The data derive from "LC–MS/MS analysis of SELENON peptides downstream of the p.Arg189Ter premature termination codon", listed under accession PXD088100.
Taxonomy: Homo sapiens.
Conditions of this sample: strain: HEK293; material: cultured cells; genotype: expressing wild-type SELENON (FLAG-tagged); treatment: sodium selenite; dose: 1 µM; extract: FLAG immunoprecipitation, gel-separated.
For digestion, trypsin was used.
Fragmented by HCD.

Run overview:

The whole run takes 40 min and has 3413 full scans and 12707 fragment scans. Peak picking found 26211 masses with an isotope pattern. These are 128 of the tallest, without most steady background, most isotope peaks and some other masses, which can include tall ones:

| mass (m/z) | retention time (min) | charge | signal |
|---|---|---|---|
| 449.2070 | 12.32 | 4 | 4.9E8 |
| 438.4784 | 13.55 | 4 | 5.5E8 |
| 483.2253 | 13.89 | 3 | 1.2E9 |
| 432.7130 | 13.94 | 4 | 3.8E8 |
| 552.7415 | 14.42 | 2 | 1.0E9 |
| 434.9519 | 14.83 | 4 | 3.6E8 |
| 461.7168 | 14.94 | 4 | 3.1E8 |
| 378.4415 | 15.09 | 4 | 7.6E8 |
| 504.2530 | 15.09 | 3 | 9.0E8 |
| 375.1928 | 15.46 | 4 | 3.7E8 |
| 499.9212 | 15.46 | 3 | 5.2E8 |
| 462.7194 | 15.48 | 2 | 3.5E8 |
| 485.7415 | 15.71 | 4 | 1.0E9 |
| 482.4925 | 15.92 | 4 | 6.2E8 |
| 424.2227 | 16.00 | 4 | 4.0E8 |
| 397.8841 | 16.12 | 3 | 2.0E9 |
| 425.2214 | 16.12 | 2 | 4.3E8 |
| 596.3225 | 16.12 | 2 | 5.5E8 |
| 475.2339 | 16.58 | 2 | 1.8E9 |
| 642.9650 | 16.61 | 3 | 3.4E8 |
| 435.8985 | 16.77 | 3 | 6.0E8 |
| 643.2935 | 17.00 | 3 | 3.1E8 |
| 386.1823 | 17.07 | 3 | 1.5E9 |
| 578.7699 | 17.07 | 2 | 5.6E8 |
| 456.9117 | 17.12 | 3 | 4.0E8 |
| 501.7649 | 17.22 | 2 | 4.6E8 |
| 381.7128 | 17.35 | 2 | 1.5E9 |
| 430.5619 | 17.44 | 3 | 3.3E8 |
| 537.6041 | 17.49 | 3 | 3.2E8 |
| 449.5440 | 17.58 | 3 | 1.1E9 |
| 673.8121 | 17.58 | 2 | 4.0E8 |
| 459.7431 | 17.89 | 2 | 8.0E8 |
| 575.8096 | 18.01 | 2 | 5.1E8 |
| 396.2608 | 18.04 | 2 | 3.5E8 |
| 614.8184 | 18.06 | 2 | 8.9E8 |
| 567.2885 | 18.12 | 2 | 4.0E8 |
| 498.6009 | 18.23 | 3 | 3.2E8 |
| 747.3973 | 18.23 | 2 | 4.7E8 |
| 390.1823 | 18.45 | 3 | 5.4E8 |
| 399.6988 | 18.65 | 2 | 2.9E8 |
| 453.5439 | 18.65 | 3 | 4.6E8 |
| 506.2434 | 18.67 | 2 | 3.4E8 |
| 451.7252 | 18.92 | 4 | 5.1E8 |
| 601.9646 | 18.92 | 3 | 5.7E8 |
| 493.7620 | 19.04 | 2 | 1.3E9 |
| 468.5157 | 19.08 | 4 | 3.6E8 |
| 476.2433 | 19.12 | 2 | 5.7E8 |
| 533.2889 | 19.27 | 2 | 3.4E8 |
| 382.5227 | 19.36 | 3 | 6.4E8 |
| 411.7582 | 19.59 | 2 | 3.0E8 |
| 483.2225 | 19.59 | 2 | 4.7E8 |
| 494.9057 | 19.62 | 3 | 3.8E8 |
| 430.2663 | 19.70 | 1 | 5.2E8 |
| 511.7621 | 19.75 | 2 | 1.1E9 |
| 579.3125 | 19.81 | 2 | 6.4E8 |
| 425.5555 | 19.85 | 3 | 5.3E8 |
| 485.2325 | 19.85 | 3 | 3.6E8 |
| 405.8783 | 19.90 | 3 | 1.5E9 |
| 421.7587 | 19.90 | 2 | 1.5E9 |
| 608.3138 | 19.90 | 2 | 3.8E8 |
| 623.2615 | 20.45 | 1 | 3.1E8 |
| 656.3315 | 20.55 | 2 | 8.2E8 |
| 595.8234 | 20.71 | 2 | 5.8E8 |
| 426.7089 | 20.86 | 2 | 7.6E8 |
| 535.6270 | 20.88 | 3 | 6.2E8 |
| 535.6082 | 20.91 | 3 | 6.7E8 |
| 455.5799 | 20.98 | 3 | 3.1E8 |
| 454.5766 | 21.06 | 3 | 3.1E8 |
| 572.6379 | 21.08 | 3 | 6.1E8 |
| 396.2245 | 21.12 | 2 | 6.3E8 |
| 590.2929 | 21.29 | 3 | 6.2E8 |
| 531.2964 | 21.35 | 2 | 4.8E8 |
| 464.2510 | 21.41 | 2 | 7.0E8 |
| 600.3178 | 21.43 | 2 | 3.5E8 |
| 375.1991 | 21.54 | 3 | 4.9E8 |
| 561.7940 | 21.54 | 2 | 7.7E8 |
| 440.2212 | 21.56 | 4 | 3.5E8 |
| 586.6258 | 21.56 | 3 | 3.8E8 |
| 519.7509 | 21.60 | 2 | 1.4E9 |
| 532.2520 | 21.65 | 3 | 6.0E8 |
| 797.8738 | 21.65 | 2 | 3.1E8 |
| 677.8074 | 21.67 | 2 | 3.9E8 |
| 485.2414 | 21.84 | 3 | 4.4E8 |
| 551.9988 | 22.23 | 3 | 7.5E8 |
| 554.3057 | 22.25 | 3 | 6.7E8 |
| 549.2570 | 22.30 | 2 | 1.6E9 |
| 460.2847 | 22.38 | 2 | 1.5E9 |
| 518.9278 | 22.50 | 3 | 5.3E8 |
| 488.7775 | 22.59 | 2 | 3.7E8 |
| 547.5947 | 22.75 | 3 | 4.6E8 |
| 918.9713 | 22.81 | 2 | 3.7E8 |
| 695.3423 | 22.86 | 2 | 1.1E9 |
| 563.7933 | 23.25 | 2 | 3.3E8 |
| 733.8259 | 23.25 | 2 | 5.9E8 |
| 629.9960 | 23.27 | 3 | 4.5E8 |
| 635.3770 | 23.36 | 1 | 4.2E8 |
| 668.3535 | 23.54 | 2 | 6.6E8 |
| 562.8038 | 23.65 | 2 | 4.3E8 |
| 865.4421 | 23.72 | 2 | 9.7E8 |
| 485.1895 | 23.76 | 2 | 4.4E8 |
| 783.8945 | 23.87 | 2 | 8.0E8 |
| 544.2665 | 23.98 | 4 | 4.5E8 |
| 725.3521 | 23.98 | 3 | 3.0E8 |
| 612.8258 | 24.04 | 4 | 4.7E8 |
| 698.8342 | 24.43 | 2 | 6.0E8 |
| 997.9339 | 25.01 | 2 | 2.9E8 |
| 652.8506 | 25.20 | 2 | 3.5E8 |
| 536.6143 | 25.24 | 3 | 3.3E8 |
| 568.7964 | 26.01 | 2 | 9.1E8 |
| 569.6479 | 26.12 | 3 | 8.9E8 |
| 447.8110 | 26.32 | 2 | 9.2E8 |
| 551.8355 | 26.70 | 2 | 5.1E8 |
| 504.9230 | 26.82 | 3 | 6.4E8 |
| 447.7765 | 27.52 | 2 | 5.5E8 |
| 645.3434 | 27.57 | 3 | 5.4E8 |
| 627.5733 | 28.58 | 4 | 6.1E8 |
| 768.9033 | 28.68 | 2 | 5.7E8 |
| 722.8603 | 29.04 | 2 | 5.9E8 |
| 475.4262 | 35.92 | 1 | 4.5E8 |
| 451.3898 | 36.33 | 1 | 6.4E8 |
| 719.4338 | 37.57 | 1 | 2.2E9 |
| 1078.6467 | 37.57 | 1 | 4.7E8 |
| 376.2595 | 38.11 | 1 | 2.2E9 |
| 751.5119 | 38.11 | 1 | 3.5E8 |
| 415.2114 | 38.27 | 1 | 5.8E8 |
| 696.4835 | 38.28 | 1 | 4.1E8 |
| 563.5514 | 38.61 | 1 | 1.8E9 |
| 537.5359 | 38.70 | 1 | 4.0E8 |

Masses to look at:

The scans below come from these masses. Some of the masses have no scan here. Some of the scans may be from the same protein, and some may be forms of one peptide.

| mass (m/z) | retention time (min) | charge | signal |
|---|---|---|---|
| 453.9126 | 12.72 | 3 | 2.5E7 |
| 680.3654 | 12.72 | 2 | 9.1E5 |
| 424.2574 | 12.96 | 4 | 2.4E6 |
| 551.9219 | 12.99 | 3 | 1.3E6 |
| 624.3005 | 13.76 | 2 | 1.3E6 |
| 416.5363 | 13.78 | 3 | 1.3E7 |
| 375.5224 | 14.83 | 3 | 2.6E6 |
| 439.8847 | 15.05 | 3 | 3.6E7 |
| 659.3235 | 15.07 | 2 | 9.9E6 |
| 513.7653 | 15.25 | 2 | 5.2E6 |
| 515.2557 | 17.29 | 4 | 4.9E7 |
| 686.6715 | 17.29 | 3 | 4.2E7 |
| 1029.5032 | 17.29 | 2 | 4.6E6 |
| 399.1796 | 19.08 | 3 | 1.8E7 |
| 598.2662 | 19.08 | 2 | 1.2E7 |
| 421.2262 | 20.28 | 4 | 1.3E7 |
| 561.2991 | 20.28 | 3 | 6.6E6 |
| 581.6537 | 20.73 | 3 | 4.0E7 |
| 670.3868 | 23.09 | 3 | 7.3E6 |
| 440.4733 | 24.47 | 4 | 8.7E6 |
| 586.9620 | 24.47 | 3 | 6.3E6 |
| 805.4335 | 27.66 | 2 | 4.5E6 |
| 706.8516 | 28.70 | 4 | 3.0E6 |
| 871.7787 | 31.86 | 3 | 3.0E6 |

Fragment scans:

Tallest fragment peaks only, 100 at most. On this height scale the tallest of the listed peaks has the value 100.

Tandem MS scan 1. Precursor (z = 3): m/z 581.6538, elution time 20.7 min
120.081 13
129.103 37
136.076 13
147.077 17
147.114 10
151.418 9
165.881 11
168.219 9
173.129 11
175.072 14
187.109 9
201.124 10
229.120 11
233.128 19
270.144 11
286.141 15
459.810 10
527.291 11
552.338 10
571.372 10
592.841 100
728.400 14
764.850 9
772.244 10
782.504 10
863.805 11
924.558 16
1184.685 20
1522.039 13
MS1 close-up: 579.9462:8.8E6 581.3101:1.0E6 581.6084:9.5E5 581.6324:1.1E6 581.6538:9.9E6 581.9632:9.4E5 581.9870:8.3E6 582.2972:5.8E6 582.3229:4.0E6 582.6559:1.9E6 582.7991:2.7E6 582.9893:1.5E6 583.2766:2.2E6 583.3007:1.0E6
Peaks accounted for: none made
Candidates, best first: no peptide assigned

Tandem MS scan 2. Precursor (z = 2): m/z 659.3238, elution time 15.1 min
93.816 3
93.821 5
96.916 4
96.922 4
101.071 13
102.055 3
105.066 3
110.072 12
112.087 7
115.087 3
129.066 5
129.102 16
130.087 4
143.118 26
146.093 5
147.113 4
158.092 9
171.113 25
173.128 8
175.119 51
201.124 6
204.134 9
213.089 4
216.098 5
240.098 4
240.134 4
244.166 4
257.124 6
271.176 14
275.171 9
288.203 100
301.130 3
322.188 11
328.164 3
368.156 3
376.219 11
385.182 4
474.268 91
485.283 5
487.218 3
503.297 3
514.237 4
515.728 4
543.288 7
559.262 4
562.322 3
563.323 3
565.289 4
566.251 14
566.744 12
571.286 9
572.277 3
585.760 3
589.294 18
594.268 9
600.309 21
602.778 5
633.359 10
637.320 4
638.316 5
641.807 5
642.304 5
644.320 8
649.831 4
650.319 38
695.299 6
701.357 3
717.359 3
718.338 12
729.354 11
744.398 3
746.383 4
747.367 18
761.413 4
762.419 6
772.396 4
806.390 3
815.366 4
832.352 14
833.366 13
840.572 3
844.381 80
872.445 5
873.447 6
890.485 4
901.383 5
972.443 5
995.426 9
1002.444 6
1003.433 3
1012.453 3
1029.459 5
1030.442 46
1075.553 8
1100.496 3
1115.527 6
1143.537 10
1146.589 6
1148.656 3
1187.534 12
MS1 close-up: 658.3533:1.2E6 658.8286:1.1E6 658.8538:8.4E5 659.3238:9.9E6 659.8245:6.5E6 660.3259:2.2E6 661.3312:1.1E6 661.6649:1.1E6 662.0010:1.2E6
Peaks accounted for: 175.119: y1 +R, 288.203: y2 +L, 474.268: y4 +GE, 589.294: y5 +N[Deamidated], 718.338: y6 +E, 833.366: y7 +D, 559.262: y9++ +QR, 602.778: y10++ +S, 201.124: b2 +IS, 485.283: b4 +QR, 600.309: b5 +D, 729.354: b6 +E, 844.381: b7 +N[Deamidated], 1030.442: b9 +GE, 515.728: b9++, 1143.537: b10 +L, 158.092: y1-NH3, 271.176: y2-NH3, 571.286: y5-H2O, 972.443: y8-NH3, 1100.496: y9-NH3, 1187.534: y10-NH3, 594.268: y10-NH3++, 173.128: a2, 701.357: a6, 1002.444: a9, 1115.527: a10, 650.319: precursor-H2O++, 216.098: internal-SQ, 101.071: imm(Q), 102.055: imm(E), 112.087: imm(R-NH3)
Candidates, best first:
1. ISQRDEN[Deamidated]GELR, 99%
Protein: Protein phosphatase 1G (PPM1G, O15355)

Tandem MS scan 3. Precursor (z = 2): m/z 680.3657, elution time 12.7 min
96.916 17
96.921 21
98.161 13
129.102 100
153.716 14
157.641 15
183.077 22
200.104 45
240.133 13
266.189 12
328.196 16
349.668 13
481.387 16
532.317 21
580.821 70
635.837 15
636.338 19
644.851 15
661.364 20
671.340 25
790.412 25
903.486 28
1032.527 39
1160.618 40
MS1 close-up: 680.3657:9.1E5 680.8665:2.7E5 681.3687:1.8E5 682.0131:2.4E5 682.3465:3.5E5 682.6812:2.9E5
Peaks accounted for: 532.317: y4, 661.364: y5 +E, 790.412: y6 +E, 903.486: y7 +L, 1032.527: y8 +E, 1160.618: y9 +K, 580.821: y9++, 644.851: y10++ +Q, 200.104: b2 +AQ, 328.196: b3 +K, 129.102: y1-H2O, 635.837: y10-H2O++, 636.338: y10-NH3++, 183.077: b2-NH3
Candidates, best first:
1. AQKELEEQTRK, 99%
Protein: Radixin (RDX, P35241)

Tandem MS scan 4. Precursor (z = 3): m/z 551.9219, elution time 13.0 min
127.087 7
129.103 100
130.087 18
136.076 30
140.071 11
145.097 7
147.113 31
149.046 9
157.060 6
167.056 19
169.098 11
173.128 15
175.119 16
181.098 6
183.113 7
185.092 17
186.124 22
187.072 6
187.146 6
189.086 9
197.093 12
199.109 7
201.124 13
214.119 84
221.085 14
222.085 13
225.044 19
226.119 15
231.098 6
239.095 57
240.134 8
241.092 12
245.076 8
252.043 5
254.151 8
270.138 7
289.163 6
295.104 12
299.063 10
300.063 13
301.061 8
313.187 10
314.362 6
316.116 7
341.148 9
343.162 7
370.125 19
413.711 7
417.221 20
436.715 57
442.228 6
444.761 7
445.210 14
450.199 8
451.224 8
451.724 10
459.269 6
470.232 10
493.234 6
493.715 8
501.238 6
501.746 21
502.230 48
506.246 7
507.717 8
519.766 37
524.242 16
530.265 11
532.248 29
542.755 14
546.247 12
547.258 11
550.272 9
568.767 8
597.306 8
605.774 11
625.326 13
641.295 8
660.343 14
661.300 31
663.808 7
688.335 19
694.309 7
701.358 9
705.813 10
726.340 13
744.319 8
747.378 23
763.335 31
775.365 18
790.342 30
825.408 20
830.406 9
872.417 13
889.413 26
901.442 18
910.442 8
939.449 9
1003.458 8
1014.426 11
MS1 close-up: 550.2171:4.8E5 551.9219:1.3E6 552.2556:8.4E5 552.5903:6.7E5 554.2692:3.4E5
Peaks accounted for: 175.119: y1 +R, 289.163: y3 +GG, 417.221: y4 +Q, 532.248: y5 +D, 660.343: y6 +K, 747.378: y7 +S, 910.442: y8 +Y, 605.774: y11++ +GEN, 641.295: y12++ +A, 705.813: y13++ +E, 763.335: y14++ +D, 501.238: b5, 744.319: b7 +EN, 226.119: b2-H2O, 546.247: precursor-NH3+++, 136.076: imm(Y)
Candidates, best first:
1. KDEAGENYSKDQGGR, 99%
Protein: Spermatid perinuclear RNA-binding protein (STRBP, Q96SI9)

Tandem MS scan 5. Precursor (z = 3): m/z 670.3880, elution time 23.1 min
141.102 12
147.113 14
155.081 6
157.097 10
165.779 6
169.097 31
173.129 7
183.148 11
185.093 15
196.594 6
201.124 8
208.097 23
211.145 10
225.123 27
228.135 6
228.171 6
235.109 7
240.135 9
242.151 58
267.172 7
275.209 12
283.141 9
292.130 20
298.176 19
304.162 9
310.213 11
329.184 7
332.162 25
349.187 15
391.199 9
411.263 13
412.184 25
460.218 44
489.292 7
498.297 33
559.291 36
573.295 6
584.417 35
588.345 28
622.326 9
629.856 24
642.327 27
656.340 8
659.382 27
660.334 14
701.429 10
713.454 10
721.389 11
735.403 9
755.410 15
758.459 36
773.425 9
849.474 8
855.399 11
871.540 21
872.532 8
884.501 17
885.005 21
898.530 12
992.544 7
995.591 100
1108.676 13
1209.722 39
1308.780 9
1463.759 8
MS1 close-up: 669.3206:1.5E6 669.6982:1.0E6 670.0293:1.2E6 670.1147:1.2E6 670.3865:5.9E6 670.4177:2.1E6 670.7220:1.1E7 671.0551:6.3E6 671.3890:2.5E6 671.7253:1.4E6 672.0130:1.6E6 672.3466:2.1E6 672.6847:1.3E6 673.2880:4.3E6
Peaks accounted for: 147.113: y1 +K, 275.209: y2 +K, 584.417: y5 +PIV, 713.454: y6 +E, 898.530: y8 +GQ, 995.591: y9 +P, 498.297: y9++, 1108.676: y10 +L, 1209.722: y11 +T, 1308.780: y12 +V, 884.501: y16++, 242.151: b2 +LQ, 573.295: b5 +PAY, 489.292: y9-H2O++, 225.123: b2-NH3, 283.141: internal-PGQ, 310.213: internal-PIV, 329.184: internal-QVT, 332.162: internal-PAY, 391.199: internal-YQV, 411.263: internal-VTLP, 412.184: internal-PGQE, 460.218: internal-QPAY, 559.291: internal-PAYQV, 660.334: internal-PAYQVT, 885.005: y16++ isotope
Candidates, best first:
1. LQPAYQVTLPGQEPIVKK, 99%
Protein: Eukaryotic translation initiation factor 2D (EIF2D, P41214)

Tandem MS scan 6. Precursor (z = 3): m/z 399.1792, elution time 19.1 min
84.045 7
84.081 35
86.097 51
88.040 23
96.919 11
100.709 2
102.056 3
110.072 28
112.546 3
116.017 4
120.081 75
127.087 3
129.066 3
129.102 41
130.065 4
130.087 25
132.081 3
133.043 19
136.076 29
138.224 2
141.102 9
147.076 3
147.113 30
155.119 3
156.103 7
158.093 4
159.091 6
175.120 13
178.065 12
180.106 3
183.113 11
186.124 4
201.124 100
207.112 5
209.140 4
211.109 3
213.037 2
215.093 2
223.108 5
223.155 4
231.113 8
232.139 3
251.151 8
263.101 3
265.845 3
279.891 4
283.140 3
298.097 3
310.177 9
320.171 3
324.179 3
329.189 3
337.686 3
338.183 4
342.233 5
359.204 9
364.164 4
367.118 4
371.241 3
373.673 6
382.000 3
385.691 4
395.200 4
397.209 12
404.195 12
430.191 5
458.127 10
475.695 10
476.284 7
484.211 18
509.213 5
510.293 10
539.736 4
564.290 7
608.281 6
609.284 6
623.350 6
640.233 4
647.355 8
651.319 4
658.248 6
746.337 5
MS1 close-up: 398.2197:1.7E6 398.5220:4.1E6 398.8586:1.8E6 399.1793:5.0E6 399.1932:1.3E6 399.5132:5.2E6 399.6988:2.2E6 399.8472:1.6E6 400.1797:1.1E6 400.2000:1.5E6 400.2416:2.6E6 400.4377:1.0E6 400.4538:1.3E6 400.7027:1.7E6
Peaks accounted for: 147.113: y1 +K, 310.177: y2 +Y, 397.209: y3 +S, 510.293: y4 +L, 647.355: y5 +H, 324.179: y5++, 404.195: y6++ +C[Carbamidomethyl], 484.211: y7++ +C[Carbamidomethyl], 129.102: y1-H2O, 130.087: y1-NH3, 147.076: y2-NH3++, 475.695: y7-NH3++, 211.109: b2-H2O, 88.040: a1, 201.124: a2, 223.155: internal-HL-CO, 251.151: internal-HL, 298.097: internal-C[Carbamidomethyl]H, 320.171: internal-HLS-H2O, 338.183: internal-HLS, 458.127: internal-C[Carbamidomethyl]C[Carbamidomethyl]H, 84.081: imm(K-NH3), 86.097: imm(L/I), 110.072: imm(H), 133.043: imm(C(cam)), 136.076: imm(Y)
Candidates, best first:
1. DLC[Carbamidomethyl]C[Carbamidomethyl]HLSYK, 99%
Protein: Pantetheinase (VNN1, O95497)

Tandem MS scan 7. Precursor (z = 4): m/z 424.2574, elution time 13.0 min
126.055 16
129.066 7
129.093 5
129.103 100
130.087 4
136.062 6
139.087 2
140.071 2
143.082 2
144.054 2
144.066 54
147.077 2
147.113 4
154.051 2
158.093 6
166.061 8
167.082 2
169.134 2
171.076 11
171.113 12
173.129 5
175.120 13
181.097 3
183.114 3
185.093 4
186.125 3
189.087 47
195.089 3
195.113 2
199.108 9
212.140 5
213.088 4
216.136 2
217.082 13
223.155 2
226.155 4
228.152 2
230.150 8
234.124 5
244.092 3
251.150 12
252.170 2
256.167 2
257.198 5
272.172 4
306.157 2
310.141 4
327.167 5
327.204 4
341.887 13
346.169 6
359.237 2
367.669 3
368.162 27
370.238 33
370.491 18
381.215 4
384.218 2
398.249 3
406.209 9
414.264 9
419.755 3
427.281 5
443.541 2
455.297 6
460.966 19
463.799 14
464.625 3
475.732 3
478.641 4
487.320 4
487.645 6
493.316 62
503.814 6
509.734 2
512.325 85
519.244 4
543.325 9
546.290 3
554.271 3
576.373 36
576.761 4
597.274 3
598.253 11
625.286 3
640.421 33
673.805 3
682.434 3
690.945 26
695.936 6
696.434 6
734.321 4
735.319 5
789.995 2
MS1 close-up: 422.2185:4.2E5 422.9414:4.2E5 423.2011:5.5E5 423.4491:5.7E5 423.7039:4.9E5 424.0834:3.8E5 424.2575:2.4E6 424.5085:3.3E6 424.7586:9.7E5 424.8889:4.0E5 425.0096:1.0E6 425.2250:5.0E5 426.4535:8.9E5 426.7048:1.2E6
Peaks accounted for: 175.120: y1 +R, 543.325: y5, 414.264: y7++ +KR, 463.799: y8++ +V, 512.325: y9++ +P, 341.887: y9+++, 576.373: y10++ +K, 640.421: y11++ +K, 427.281: y11+++, 690.945: y12++ +T, 460.966: y12+++, 493.316: y13+++ +P, 370.238: y13++++, 789.995: y14++ +T, 217.082: b2 +DT, 158.093: y1-NH3, 186.125: y3-H2O++, 503.814: y9-NH3++, 682.434: y12-NH3++, 189.087: a2, 419.755: precursor-H2O++++, 171.113: internal-TP-CO, 181.097: internal-TP-H2O, 199.108: internal-TP, 212.140: internal-TK-H2O, 226.155: internal-KP, 230.150: internal-TK, 257.198: internal-KK, 327.204: internal-PTK, 455.297: internal-PTKK, 370.491: y13++++ isotope
Candidates, best first:
1. DTPTKKPVKRPGTIR, 99%
Protein: Exocyst complex component 7 (EXOC7, Q9UPT5)

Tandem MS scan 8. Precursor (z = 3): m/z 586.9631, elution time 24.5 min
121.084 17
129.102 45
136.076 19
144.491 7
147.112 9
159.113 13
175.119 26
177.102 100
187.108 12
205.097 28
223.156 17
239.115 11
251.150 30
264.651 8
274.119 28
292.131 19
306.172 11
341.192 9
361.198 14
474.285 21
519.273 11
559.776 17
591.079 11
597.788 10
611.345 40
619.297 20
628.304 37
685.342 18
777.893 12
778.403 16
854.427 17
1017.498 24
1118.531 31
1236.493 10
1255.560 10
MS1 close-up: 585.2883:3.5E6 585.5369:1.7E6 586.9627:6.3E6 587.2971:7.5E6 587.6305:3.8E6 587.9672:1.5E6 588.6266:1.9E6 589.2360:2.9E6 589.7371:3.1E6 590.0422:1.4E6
Peaks accounted for: 175.119: y1 +R, 361.198: y2 +W, 474.285: y3 +L, 611.345: y4 +H, 306.172: y4++, 854.427: y6 +QD, 1017.498: y7 +Y, 1118.531: y8 +T, 559.776: y8++, 628.304: y9++ +H, 777.893: y12++ +SVL, 205.097: b2 +GF, 292.131: b3 +S, 619.297: y9-H2O++, 274.119: b3-H2O, 177.102: a2, 159.113: internal-SV-CO, 187.108: internal-SV, 223.156: internal-LH-CO, 239.115: internal-HT, 251.150: internal-LH, 136.076: imm(Y)
Candidates, best first:
1. GFSVLHTYQDHLWR, 99%
Protein: Eukaryotic translation initiation factor 2D (EIF2D, P41214)

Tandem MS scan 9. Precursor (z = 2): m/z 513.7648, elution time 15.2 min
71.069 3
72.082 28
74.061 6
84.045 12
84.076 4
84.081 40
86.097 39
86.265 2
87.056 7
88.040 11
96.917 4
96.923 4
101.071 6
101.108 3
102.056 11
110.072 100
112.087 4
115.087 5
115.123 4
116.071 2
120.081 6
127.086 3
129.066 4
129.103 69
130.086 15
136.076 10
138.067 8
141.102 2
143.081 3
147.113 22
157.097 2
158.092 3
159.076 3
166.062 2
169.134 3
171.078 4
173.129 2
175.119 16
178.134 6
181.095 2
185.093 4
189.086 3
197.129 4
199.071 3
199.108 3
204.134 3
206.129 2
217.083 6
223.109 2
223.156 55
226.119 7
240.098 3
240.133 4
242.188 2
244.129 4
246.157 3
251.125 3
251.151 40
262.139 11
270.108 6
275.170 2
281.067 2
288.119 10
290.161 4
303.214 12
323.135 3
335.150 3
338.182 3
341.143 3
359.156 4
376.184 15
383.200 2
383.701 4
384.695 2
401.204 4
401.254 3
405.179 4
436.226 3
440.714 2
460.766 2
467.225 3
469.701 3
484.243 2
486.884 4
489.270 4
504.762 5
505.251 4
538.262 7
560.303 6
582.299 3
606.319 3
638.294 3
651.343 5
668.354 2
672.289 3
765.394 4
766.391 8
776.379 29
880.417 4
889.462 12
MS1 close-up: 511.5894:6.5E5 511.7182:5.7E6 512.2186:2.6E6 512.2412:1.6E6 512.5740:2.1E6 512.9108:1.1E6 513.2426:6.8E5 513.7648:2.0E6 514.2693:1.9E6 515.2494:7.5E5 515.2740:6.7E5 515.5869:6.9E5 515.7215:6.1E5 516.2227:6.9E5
Peaks accounted for: 147.113: y1 +K, 262.139: y2 +D, 376.184: y3 +N, 489.270: y4 +L, 560.303: y5 +A, 776.379: y7 +SE, 889.462: y8 +L, 251.151: b2 +HL, 338.182: b3 +S, 467.225: b4 +E, 538.262: b5 +A, 651.343: b6 +L, 765.394: b7 +N, 383.200: b7++, 880.417: b8 +D, 440.714: b8++, 129.103: y1-H2O, 130.086: y1-NH3, 244.129: y2-H2O, 359.156: y3-NH3, 436.226: y8-H2O++, 223.156: a2, 504.762: precursor-H2O++, 505.251: precursor-NH3++, 189.086: internal-SE-CO, 199.071: internal-SE-H2O, 217.083: internal-SE, 270.108: internal-SEA-H2O, 288.119: internal-SEA, 401.204: internal-LSEA, 84.045: imm(E-H2O), 84.081: imm(K-NH3), 86.097: imm(L/I), 87.056: imm(N), 88.040: imm(D), 101.108: imm(K), 102.056: imm(E), 110.072: imm(H)
Candidates, best first:
1. HLSEALNDK, 99%
Protein: Exocyst complex component 7 (EXOC7, Q9UPT5)

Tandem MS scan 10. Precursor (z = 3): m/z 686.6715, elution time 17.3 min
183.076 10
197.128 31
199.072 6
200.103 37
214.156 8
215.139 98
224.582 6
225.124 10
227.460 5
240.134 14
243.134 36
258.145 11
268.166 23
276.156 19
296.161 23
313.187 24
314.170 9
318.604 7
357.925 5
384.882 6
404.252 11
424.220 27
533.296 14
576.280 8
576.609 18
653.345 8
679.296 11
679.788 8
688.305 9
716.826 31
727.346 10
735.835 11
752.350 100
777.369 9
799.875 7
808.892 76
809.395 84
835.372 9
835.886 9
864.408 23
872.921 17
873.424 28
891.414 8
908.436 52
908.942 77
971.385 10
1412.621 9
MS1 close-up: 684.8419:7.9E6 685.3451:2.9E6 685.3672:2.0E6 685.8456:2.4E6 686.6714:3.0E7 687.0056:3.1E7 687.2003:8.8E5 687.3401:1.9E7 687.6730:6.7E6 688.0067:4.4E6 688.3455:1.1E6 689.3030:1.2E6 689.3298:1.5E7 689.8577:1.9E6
Peaks accounted for: 276.156: y2 +EK, 404.252: y3 +K, 533.296: y4 +E, 777.369: y6 +ED, 716.826: y12++, 752.350: y13++ +A, 808.892: y14++ +I, 872.921: y15++ +Q, 908.436: y16++ +A, 243.134: b2 +EL, 314.170: b3 +A, 258.145: y2-H2O, 799.875: y14-H2O++, 864.408: y15-NH3++, 225.124: b2-H2O, 296.161: b3-H2O, 424.220: b4-H2O, 215.139: a2, 200.103: internal-AQ, 313.187: internal-LAQ, 809.395: y14++ isotope, 873.424: y15++ isotope, 908.942: y16++ isotope
Candidates, best first:
1. ELAQIAGRPTEDEDEKEK, 99%
Protein: Protein phosphatase 1G (PPM1G, O15355)

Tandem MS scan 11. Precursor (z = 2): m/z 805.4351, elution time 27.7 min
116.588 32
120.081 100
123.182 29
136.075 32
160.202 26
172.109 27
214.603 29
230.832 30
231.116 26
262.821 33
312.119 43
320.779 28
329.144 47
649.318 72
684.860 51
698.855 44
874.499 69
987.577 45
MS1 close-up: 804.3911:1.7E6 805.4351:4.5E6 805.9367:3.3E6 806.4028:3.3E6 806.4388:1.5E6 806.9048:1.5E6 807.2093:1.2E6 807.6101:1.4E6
Peaks accounted for: 874.499: y8, 987.577: y9 +L, 329.144: b3 +QAE, 312.119: b3-NH3, 172.109: a2, 120.081: imm(F)
Candidates, best first:
1. QAEFFLSQQASLLK, 60%
Protein: Anaphase-promoting complex subunit 5 (ANAPC5, Q9UJX4), if the peptide is right

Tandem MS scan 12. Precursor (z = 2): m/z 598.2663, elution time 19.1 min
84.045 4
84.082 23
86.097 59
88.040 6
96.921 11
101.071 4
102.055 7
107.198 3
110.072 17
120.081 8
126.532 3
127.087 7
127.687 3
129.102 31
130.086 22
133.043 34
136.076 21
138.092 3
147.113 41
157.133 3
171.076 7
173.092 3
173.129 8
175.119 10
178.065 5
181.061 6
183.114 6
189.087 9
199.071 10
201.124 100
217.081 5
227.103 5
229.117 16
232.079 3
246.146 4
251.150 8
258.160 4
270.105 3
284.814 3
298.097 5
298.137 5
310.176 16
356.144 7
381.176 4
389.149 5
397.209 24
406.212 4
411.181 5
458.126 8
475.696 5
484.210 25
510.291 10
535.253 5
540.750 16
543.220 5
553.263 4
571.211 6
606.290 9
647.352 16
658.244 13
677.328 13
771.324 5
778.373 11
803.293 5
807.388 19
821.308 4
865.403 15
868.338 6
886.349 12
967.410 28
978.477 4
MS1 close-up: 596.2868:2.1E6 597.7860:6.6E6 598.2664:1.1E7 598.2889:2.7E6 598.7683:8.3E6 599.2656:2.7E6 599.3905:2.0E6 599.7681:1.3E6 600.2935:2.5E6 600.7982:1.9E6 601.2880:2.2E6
Same neutral mass as scan 6, in a different charge state and at about the same time. Recurring here: that scan's y1, y2, y3, y4, y5 and y7++.
Peaks accounted for: 147.113: y1 +K, 310.176: y2 +Y, 397.209: y3 +S, 510.291: y4 +L, 647.352: y5 +H, 807.388: y6 +C[Carbamidomethyl], 967.410: y7 +C[Carbamidomethyl], 484.210: y7++, 540.750: y8++ +L, 229.117: b2 +DL, 389.149: b3 +C[Carbamidomethyl], 886.349: b7, 129.102: y1-H2O, 130.086: y1-NH3, 475.696: y7-NH3++, 868.338: b7-H2O, 88.040: a1, 201.124: a2, 251.150: internal-HL, 298.097: internal-C[Carbamidomethyl]H, 411.181: internal-C[Carbamidomethyl]HL, 458.126: internal-C[Carbamidomethyl]C[Carbamidomethyl]H, 571.211: internal-LC[Carbamidomethyl]C[Carbamidomethyl]H, 84.082: imm(K-NH3), 86.097: imm(L/I), 110.072: imm(H), 133.043: imm(C(cam)), 136.076: imm(Y)
Candidates, best first:
1. DLC[Carbamidomethyl]C[Carbamidomethyl]HLSYK, 99%
Protein: Pantetheinase (VNN1, O95497)
Looks chimeric with: ESLSTAAEC[Carbamidomethyl]VK, 2+, precursor 597.79. Ions: 217.081: b2, 406.212: y3, 535.253: y4, 606.290: y5, 677.328: y6, 778.373: y7, 865.403: y8

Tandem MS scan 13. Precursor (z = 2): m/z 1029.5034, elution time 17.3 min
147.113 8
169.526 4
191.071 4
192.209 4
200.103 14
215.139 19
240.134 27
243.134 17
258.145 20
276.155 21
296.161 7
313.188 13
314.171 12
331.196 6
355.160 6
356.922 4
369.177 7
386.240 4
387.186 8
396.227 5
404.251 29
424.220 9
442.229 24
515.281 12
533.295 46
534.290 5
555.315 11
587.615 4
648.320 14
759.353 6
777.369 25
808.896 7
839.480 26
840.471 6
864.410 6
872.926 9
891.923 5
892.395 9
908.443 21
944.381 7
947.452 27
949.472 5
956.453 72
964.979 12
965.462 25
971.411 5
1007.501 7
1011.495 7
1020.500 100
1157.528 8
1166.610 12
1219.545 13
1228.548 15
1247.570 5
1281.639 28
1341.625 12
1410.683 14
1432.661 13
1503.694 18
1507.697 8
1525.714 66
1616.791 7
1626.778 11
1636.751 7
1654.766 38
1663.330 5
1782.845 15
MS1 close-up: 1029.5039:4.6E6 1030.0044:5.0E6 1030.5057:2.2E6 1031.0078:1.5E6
The same neutral mass as scan 10, at another charge and at about the same time. The peaks in common include that scan's b3, y2, y3, y4, y6, y14++, y15++ and y16++.
Peaks accounted for: 147.113: y1 +K, 276.155: y2 +E, 404.251: y3 +K, 533.295: y4 +E, 648.320: y5 +D, 777.369: y6 +E, 892.395: y7 +D, 1219.545: y10 +PTE, 1432.661: y12 +GR, 1503.694: y13 +A, 1616.791: y14 +I, 808.896: y14++, 872.926: y15++ +Q, 908.443: y16++ +A, 964.979: y17++ +L, 243.134: b2 +EL, 314.171: b3 +A, 442.229: b4 +Q, 555.315: b5 +I, 839.480: b8 +AGR, 1166.610: b11 +PTE, 1281.639: b12 +D, 1410.683: b13 +E, 1525.714: b14 +D, 1654.766: b15 +E, 1782.845: b16 +K, 891.923: b16++, 956.453: b17++ +E, 258.145: y2-H2O, 386.240: y3-H2O, 515.281: y4-H2O, 759.353: y6-H2O, 864.410: y15-NH3++, 296.161: b3-H2O, 424.220: b4-H2O, 1507.697: b14-H2O, 1636.751: b15-H2O, 947.452: b17-H2O++, 215.139: a2, 1020.500: precursor-H2O++, 200.103: internal-AQ, 313.188: internal-LAQ, 369.177: internal-EKE-H2O, 387.186: internal-EKE
Candidates, best first:
1. ELAQIAGRPTEDEDEKEK, 99%
Protein: Protein phosphatase 1G (PPM1G, O15355)

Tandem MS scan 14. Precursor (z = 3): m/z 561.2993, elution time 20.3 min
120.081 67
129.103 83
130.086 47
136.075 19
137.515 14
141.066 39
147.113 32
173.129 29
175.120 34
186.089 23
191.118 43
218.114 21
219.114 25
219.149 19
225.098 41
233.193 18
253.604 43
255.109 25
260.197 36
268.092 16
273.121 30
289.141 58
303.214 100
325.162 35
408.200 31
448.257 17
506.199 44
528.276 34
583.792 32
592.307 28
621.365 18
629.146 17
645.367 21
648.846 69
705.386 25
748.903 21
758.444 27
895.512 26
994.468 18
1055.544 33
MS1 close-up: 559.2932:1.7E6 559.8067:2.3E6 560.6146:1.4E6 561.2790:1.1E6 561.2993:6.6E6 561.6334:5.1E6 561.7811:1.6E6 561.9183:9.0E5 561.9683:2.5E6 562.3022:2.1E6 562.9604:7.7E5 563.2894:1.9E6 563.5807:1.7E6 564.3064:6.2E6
Peaks accounted for: 175.120: y1 +R, 303.214: y2 +K, 645.367: y5 +LND, 758.444: y6 +I, 895.512: y7 +H, 448.257: y7++, 1055.544: y8 +C[Carbamidomethyl], 528.276: y8++, 592.307: y9++ +Q, 648.846: y10++ +I, 705.386: y11++ +I, 748.903: y12++ +S, 186.089: b3 +GGA, 273.121: b4 +S, 583.792: y9-NH3++, 255.109: b4-H2O
Candidates, best first:
1. GGASIIQC[Carbamidomethyl]HILNDKR, 99%
Protein: WD repeat-containing protein 48 (WDR48, Q8TAF3)

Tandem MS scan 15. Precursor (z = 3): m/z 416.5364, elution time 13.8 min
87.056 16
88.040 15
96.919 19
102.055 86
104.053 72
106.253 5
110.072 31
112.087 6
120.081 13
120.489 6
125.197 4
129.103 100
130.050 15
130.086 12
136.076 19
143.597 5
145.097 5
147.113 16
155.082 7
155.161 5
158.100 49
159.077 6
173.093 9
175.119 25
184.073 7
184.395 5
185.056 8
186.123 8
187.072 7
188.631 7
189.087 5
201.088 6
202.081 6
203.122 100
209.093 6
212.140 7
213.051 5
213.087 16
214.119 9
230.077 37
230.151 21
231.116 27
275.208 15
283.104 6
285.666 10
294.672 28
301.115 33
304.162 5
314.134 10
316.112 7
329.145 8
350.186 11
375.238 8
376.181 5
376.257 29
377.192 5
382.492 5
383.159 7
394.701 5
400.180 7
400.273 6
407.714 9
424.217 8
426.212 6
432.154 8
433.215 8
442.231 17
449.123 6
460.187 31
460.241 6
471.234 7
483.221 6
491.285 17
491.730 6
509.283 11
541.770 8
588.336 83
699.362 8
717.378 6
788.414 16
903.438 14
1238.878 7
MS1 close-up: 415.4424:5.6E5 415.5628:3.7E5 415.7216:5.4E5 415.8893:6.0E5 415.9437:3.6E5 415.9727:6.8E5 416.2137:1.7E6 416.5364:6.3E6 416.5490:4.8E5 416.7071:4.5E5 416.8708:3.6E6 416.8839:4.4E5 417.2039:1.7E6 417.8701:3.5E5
Peaks accounted for: 147.113: y1 +K, 275.208: y2 +K, 376.257: y3 +T, 188.631: y3++, 491.285: y4 +D, 588.336: y5 +P, 294.672: y5++, 717.378: y6 +E, 788.414: y7 +A, 903.438: y8 +D, 231.116: b2 +MV, 460.187: b4 +ND, 129.103: y1-H2O, 130.086: y1-NH3, 285.666: y5-H2O++, 699.362: y6-H2O, 350.186: y6-H2O++, 203.122: a2, 301.115: internal-NDA, 314.134: internal-PDT, 316.112: internal-DAE, 329.145: internal-VND, 400.180: internal-VNDA, 442.231: internal-PDTK, 87.056: imm(N), 88.040: imm(D), 102.055: imm(E), 104.053: imm(M)
Candidates, best first:
1. MVNDAEPDTKK, 99%
Protein: ATP-dependent RNA helicase DDX18 (DDX18, Q9NVP1)

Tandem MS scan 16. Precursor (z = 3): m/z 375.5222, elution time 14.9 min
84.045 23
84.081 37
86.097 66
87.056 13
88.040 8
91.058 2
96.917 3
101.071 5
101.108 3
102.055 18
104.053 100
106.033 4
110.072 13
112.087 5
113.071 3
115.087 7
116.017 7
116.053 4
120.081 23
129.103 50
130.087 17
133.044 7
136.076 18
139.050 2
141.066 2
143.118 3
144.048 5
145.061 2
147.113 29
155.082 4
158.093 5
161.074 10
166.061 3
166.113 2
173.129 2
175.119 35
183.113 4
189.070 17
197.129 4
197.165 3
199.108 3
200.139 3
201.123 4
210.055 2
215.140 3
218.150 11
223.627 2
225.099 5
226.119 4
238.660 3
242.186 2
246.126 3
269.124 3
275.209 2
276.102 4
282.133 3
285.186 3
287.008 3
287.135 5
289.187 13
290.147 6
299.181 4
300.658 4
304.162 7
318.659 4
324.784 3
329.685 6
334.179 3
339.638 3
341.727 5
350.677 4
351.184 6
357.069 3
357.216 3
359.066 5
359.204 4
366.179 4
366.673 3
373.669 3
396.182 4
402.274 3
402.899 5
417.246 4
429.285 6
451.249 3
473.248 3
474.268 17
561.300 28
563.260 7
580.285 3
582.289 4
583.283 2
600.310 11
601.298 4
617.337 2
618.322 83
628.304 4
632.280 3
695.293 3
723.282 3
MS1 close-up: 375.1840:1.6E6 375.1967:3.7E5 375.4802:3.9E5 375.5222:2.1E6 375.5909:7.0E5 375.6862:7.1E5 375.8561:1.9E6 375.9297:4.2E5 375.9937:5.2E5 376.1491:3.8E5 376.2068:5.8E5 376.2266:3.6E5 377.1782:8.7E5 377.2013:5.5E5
Peaks accounted for: 147.113: y1 +K, 218.150: y2 +A, 289.187: y3 +A, 402.274: y4 +L, 226.119: y6+++ +NC[Carbamidomethyl], 563.260: b4, 282.133: b4++, 723.282: b5 +C[Carbamidomethyl], 129.103: y1-H2O, 130.087: y1-NH3, 200.139: y2-H2O, 201.123: y2-NH3, 695.293: a5, 84.045: imm(E-H2O), 84.081: imm(K-NH3), 86.097: imm(L/I), 87.056: imm(N), 101.108: imm(K), 102.055: imm(E), 112.087: imm(R-NH3), 133.044: imm(C(cam)), 136.076: imm(Y)
Candidates, best first:
1. YRENC[Carbamidomethyl]LAAK, 98%
Protein: Cell cycle checkpoint protein RAD17 (RAD17, O75943)

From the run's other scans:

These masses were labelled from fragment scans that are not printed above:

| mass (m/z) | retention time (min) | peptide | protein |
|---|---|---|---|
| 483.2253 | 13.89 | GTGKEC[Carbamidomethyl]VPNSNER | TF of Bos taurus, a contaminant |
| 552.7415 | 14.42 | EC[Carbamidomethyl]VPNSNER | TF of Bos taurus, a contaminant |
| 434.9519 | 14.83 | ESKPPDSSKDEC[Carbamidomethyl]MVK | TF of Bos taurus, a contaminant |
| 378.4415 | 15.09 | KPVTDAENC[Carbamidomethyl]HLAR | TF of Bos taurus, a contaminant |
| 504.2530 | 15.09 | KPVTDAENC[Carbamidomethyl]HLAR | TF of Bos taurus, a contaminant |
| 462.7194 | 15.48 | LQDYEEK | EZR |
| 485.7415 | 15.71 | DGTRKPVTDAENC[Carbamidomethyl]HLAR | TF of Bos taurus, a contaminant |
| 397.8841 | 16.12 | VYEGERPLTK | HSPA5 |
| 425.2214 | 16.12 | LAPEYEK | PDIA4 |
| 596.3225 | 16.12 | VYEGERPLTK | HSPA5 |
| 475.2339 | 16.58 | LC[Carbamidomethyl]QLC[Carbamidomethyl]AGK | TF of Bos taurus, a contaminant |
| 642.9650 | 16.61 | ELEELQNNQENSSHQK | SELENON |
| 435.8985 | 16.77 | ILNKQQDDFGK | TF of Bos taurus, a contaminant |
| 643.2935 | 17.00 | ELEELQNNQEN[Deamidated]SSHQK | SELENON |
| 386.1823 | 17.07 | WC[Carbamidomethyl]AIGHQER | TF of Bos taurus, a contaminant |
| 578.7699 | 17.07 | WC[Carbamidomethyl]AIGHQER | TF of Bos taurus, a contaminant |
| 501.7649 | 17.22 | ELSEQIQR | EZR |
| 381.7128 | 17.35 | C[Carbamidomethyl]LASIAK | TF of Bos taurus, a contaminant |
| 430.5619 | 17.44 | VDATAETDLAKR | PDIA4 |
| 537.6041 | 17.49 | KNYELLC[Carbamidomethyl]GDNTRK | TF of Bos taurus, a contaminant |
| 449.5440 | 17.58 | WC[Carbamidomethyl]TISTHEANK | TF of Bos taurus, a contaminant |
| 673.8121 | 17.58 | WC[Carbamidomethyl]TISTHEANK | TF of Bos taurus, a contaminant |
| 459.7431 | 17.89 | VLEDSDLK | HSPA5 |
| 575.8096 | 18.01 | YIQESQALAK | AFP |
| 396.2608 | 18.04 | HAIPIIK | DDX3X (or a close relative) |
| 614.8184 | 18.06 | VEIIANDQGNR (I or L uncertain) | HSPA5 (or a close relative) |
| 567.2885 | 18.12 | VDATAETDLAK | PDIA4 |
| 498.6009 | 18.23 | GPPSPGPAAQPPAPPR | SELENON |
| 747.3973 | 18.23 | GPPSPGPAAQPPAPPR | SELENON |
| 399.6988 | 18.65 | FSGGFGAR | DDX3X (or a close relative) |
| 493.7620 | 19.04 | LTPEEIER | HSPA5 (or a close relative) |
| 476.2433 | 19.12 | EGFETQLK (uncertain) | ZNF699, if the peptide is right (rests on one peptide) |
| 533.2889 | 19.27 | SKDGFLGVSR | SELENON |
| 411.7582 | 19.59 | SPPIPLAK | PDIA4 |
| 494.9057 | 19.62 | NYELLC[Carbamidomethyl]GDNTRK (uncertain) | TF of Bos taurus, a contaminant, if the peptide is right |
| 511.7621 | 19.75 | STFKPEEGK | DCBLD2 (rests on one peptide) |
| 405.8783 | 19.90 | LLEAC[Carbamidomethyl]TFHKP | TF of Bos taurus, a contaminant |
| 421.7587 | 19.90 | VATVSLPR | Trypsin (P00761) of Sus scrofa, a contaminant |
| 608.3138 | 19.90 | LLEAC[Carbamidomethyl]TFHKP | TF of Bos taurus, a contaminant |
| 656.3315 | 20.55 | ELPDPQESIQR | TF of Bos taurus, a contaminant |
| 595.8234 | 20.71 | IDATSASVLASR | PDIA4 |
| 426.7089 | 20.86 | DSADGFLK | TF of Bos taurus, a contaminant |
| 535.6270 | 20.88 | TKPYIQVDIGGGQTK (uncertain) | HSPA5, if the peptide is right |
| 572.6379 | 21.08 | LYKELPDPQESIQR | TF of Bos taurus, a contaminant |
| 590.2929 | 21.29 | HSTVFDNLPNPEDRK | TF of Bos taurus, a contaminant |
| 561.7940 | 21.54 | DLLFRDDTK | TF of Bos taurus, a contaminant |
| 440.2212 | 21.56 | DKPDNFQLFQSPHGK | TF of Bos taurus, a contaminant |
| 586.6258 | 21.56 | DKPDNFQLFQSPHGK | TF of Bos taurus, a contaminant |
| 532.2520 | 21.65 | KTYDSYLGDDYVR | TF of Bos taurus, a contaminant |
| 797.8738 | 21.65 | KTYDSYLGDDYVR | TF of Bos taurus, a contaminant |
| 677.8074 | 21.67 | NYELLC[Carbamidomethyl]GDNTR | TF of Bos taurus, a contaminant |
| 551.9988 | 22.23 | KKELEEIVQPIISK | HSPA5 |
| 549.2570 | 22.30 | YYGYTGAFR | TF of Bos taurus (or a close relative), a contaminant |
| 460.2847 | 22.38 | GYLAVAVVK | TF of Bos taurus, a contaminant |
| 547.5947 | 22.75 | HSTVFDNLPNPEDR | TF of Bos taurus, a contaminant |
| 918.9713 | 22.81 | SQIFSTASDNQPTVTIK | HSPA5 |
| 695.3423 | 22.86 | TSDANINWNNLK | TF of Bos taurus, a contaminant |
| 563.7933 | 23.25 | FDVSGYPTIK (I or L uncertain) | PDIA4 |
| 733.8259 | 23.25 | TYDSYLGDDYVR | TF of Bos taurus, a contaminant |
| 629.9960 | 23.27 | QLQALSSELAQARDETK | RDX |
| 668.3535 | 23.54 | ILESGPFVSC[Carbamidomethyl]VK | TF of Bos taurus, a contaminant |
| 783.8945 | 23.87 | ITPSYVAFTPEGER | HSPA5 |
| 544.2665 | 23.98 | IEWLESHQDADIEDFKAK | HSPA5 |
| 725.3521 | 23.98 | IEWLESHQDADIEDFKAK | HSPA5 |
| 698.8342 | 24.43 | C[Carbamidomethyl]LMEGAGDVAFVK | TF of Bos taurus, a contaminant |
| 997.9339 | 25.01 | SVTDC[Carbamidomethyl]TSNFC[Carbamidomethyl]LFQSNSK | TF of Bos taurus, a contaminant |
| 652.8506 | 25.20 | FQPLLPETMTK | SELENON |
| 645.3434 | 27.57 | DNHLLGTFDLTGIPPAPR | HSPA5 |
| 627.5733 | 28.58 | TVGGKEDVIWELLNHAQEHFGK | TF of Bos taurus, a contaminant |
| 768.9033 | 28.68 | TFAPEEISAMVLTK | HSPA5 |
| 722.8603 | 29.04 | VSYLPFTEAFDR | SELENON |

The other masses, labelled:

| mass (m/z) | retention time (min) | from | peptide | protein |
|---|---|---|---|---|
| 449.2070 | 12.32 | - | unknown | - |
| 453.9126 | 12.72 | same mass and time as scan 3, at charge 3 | AQKELEEQTRK | RDX |
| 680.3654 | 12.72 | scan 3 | AQKELEEQTRK | RDX |
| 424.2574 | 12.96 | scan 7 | DTPTKKPVKRPGTIR | EXOC7 |
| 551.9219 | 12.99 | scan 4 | KDEAGENYSKDQGGR | STRBP |
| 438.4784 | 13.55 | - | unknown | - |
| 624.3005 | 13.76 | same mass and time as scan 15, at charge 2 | MVNDAEPDTKK | DDX18 |
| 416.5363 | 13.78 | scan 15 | MVNDAEPDTKK | DDX18 |
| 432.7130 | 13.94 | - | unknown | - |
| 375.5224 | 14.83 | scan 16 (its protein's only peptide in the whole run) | YRENC[Carbamidomethyl]LAAK | RAD17 (rests on one peptide) |
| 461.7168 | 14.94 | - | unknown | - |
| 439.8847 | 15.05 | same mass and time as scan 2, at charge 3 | ISQRDEN[Deamidated]GELR | PPM1G |
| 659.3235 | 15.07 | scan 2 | ISQRDEN[Deamidated]GELR | PPM1G |
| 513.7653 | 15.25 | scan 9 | HLSEALNDK | EXOC7 |
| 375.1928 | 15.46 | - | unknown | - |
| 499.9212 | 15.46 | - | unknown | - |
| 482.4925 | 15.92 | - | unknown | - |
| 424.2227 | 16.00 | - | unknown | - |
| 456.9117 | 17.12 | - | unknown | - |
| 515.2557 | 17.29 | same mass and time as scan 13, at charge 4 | ELAQIAGRPTEDEDEKEK | PPM1G |
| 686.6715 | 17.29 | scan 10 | ELAQIAGRPTEDEDEKEK | PPM1G |
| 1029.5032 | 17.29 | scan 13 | ELAQIAGRPTEDEDEKEK | PPM1G |
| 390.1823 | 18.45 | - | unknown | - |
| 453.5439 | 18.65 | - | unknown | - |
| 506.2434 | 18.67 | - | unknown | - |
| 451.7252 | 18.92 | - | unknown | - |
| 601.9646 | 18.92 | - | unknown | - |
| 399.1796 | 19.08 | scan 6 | DLC[Carbamidomethyl]C[Carbamidomethyl]HLSYK | VNN1 |
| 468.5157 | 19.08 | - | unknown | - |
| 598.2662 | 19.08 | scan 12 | DLC[Carbamidomethyl]C[Carbamidomethyl]HLSYK | VNN1 |
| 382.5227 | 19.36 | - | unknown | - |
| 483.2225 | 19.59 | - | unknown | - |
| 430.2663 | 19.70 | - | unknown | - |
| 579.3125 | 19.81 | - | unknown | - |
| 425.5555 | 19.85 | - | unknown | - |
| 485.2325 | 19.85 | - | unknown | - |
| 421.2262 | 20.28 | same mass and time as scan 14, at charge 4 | GGASIIQC[Carbamidomethyl]HILNDKR | WDR48 |
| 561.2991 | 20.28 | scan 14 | GGASIIQC[Carbamidomethyl]HILNDKR | WDR48 |
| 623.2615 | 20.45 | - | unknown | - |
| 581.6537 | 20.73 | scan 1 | unknown | - |
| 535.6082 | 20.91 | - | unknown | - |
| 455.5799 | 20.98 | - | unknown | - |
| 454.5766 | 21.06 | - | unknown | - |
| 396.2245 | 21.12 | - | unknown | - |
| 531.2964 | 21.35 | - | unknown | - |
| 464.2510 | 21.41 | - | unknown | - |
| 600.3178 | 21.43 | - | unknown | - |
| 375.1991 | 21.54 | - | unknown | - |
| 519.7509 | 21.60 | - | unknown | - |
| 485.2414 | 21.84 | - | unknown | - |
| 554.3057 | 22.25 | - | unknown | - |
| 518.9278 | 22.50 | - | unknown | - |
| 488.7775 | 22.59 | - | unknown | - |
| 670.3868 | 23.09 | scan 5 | LQPAYQVTLPGQEPIVKK | EIF2D |
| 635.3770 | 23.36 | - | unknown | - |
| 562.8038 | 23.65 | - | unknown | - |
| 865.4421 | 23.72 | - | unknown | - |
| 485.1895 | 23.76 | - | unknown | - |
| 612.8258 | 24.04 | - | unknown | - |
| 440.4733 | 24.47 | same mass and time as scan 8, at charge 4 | GFSVLHTYQDHLWR | EIF2D |
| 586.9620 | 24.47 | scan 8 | GFSVLHTYQDHLWR | EIF2D |
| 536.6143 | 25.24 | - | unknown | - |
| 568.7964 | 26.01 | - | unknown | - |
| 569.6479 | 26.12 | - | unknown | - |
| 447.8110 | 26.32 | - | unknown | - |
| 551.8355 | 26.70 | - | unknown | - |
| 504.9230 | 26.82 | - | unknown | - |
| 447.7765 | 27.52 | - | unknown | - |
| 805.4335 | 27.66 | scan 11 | QAEFFLSQQASLLK (uncertain) | ANAPC5, if the peptide is right |
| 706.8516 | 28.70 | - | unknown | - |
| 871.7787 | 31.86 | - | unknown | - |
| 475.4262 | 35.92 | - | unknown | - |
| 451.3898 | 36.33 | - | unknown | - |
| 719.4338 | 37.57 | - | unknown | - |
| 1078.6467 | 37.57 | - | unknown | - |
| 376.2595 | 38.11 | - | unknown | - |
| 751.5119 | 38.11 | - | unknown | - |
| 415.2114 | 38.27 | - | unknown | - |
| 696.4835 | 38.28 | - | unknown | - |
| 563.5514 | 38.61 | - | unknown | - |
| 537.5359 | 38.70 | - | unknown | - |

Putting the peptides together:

- Scans 2, 10 and 13: 2 peptides of Protein phosphatase 1G (PPM1G, O15355). These scans cover residues 113-130 and 460-470 of its 546 residues.
- Scans 5 and 8: 2 peptides of Eukaryotic translation initiation factor 2D (EIF2D, P41214). These scans cover residues 165-178 and 468-485 of its 584 residues.
- Scans 7 and 9: 2 peptides of Exocyst complex component 7 (EXOC7, Q9UPT5). These scans cover residues 259-273 and 338-346 of its 735 residues.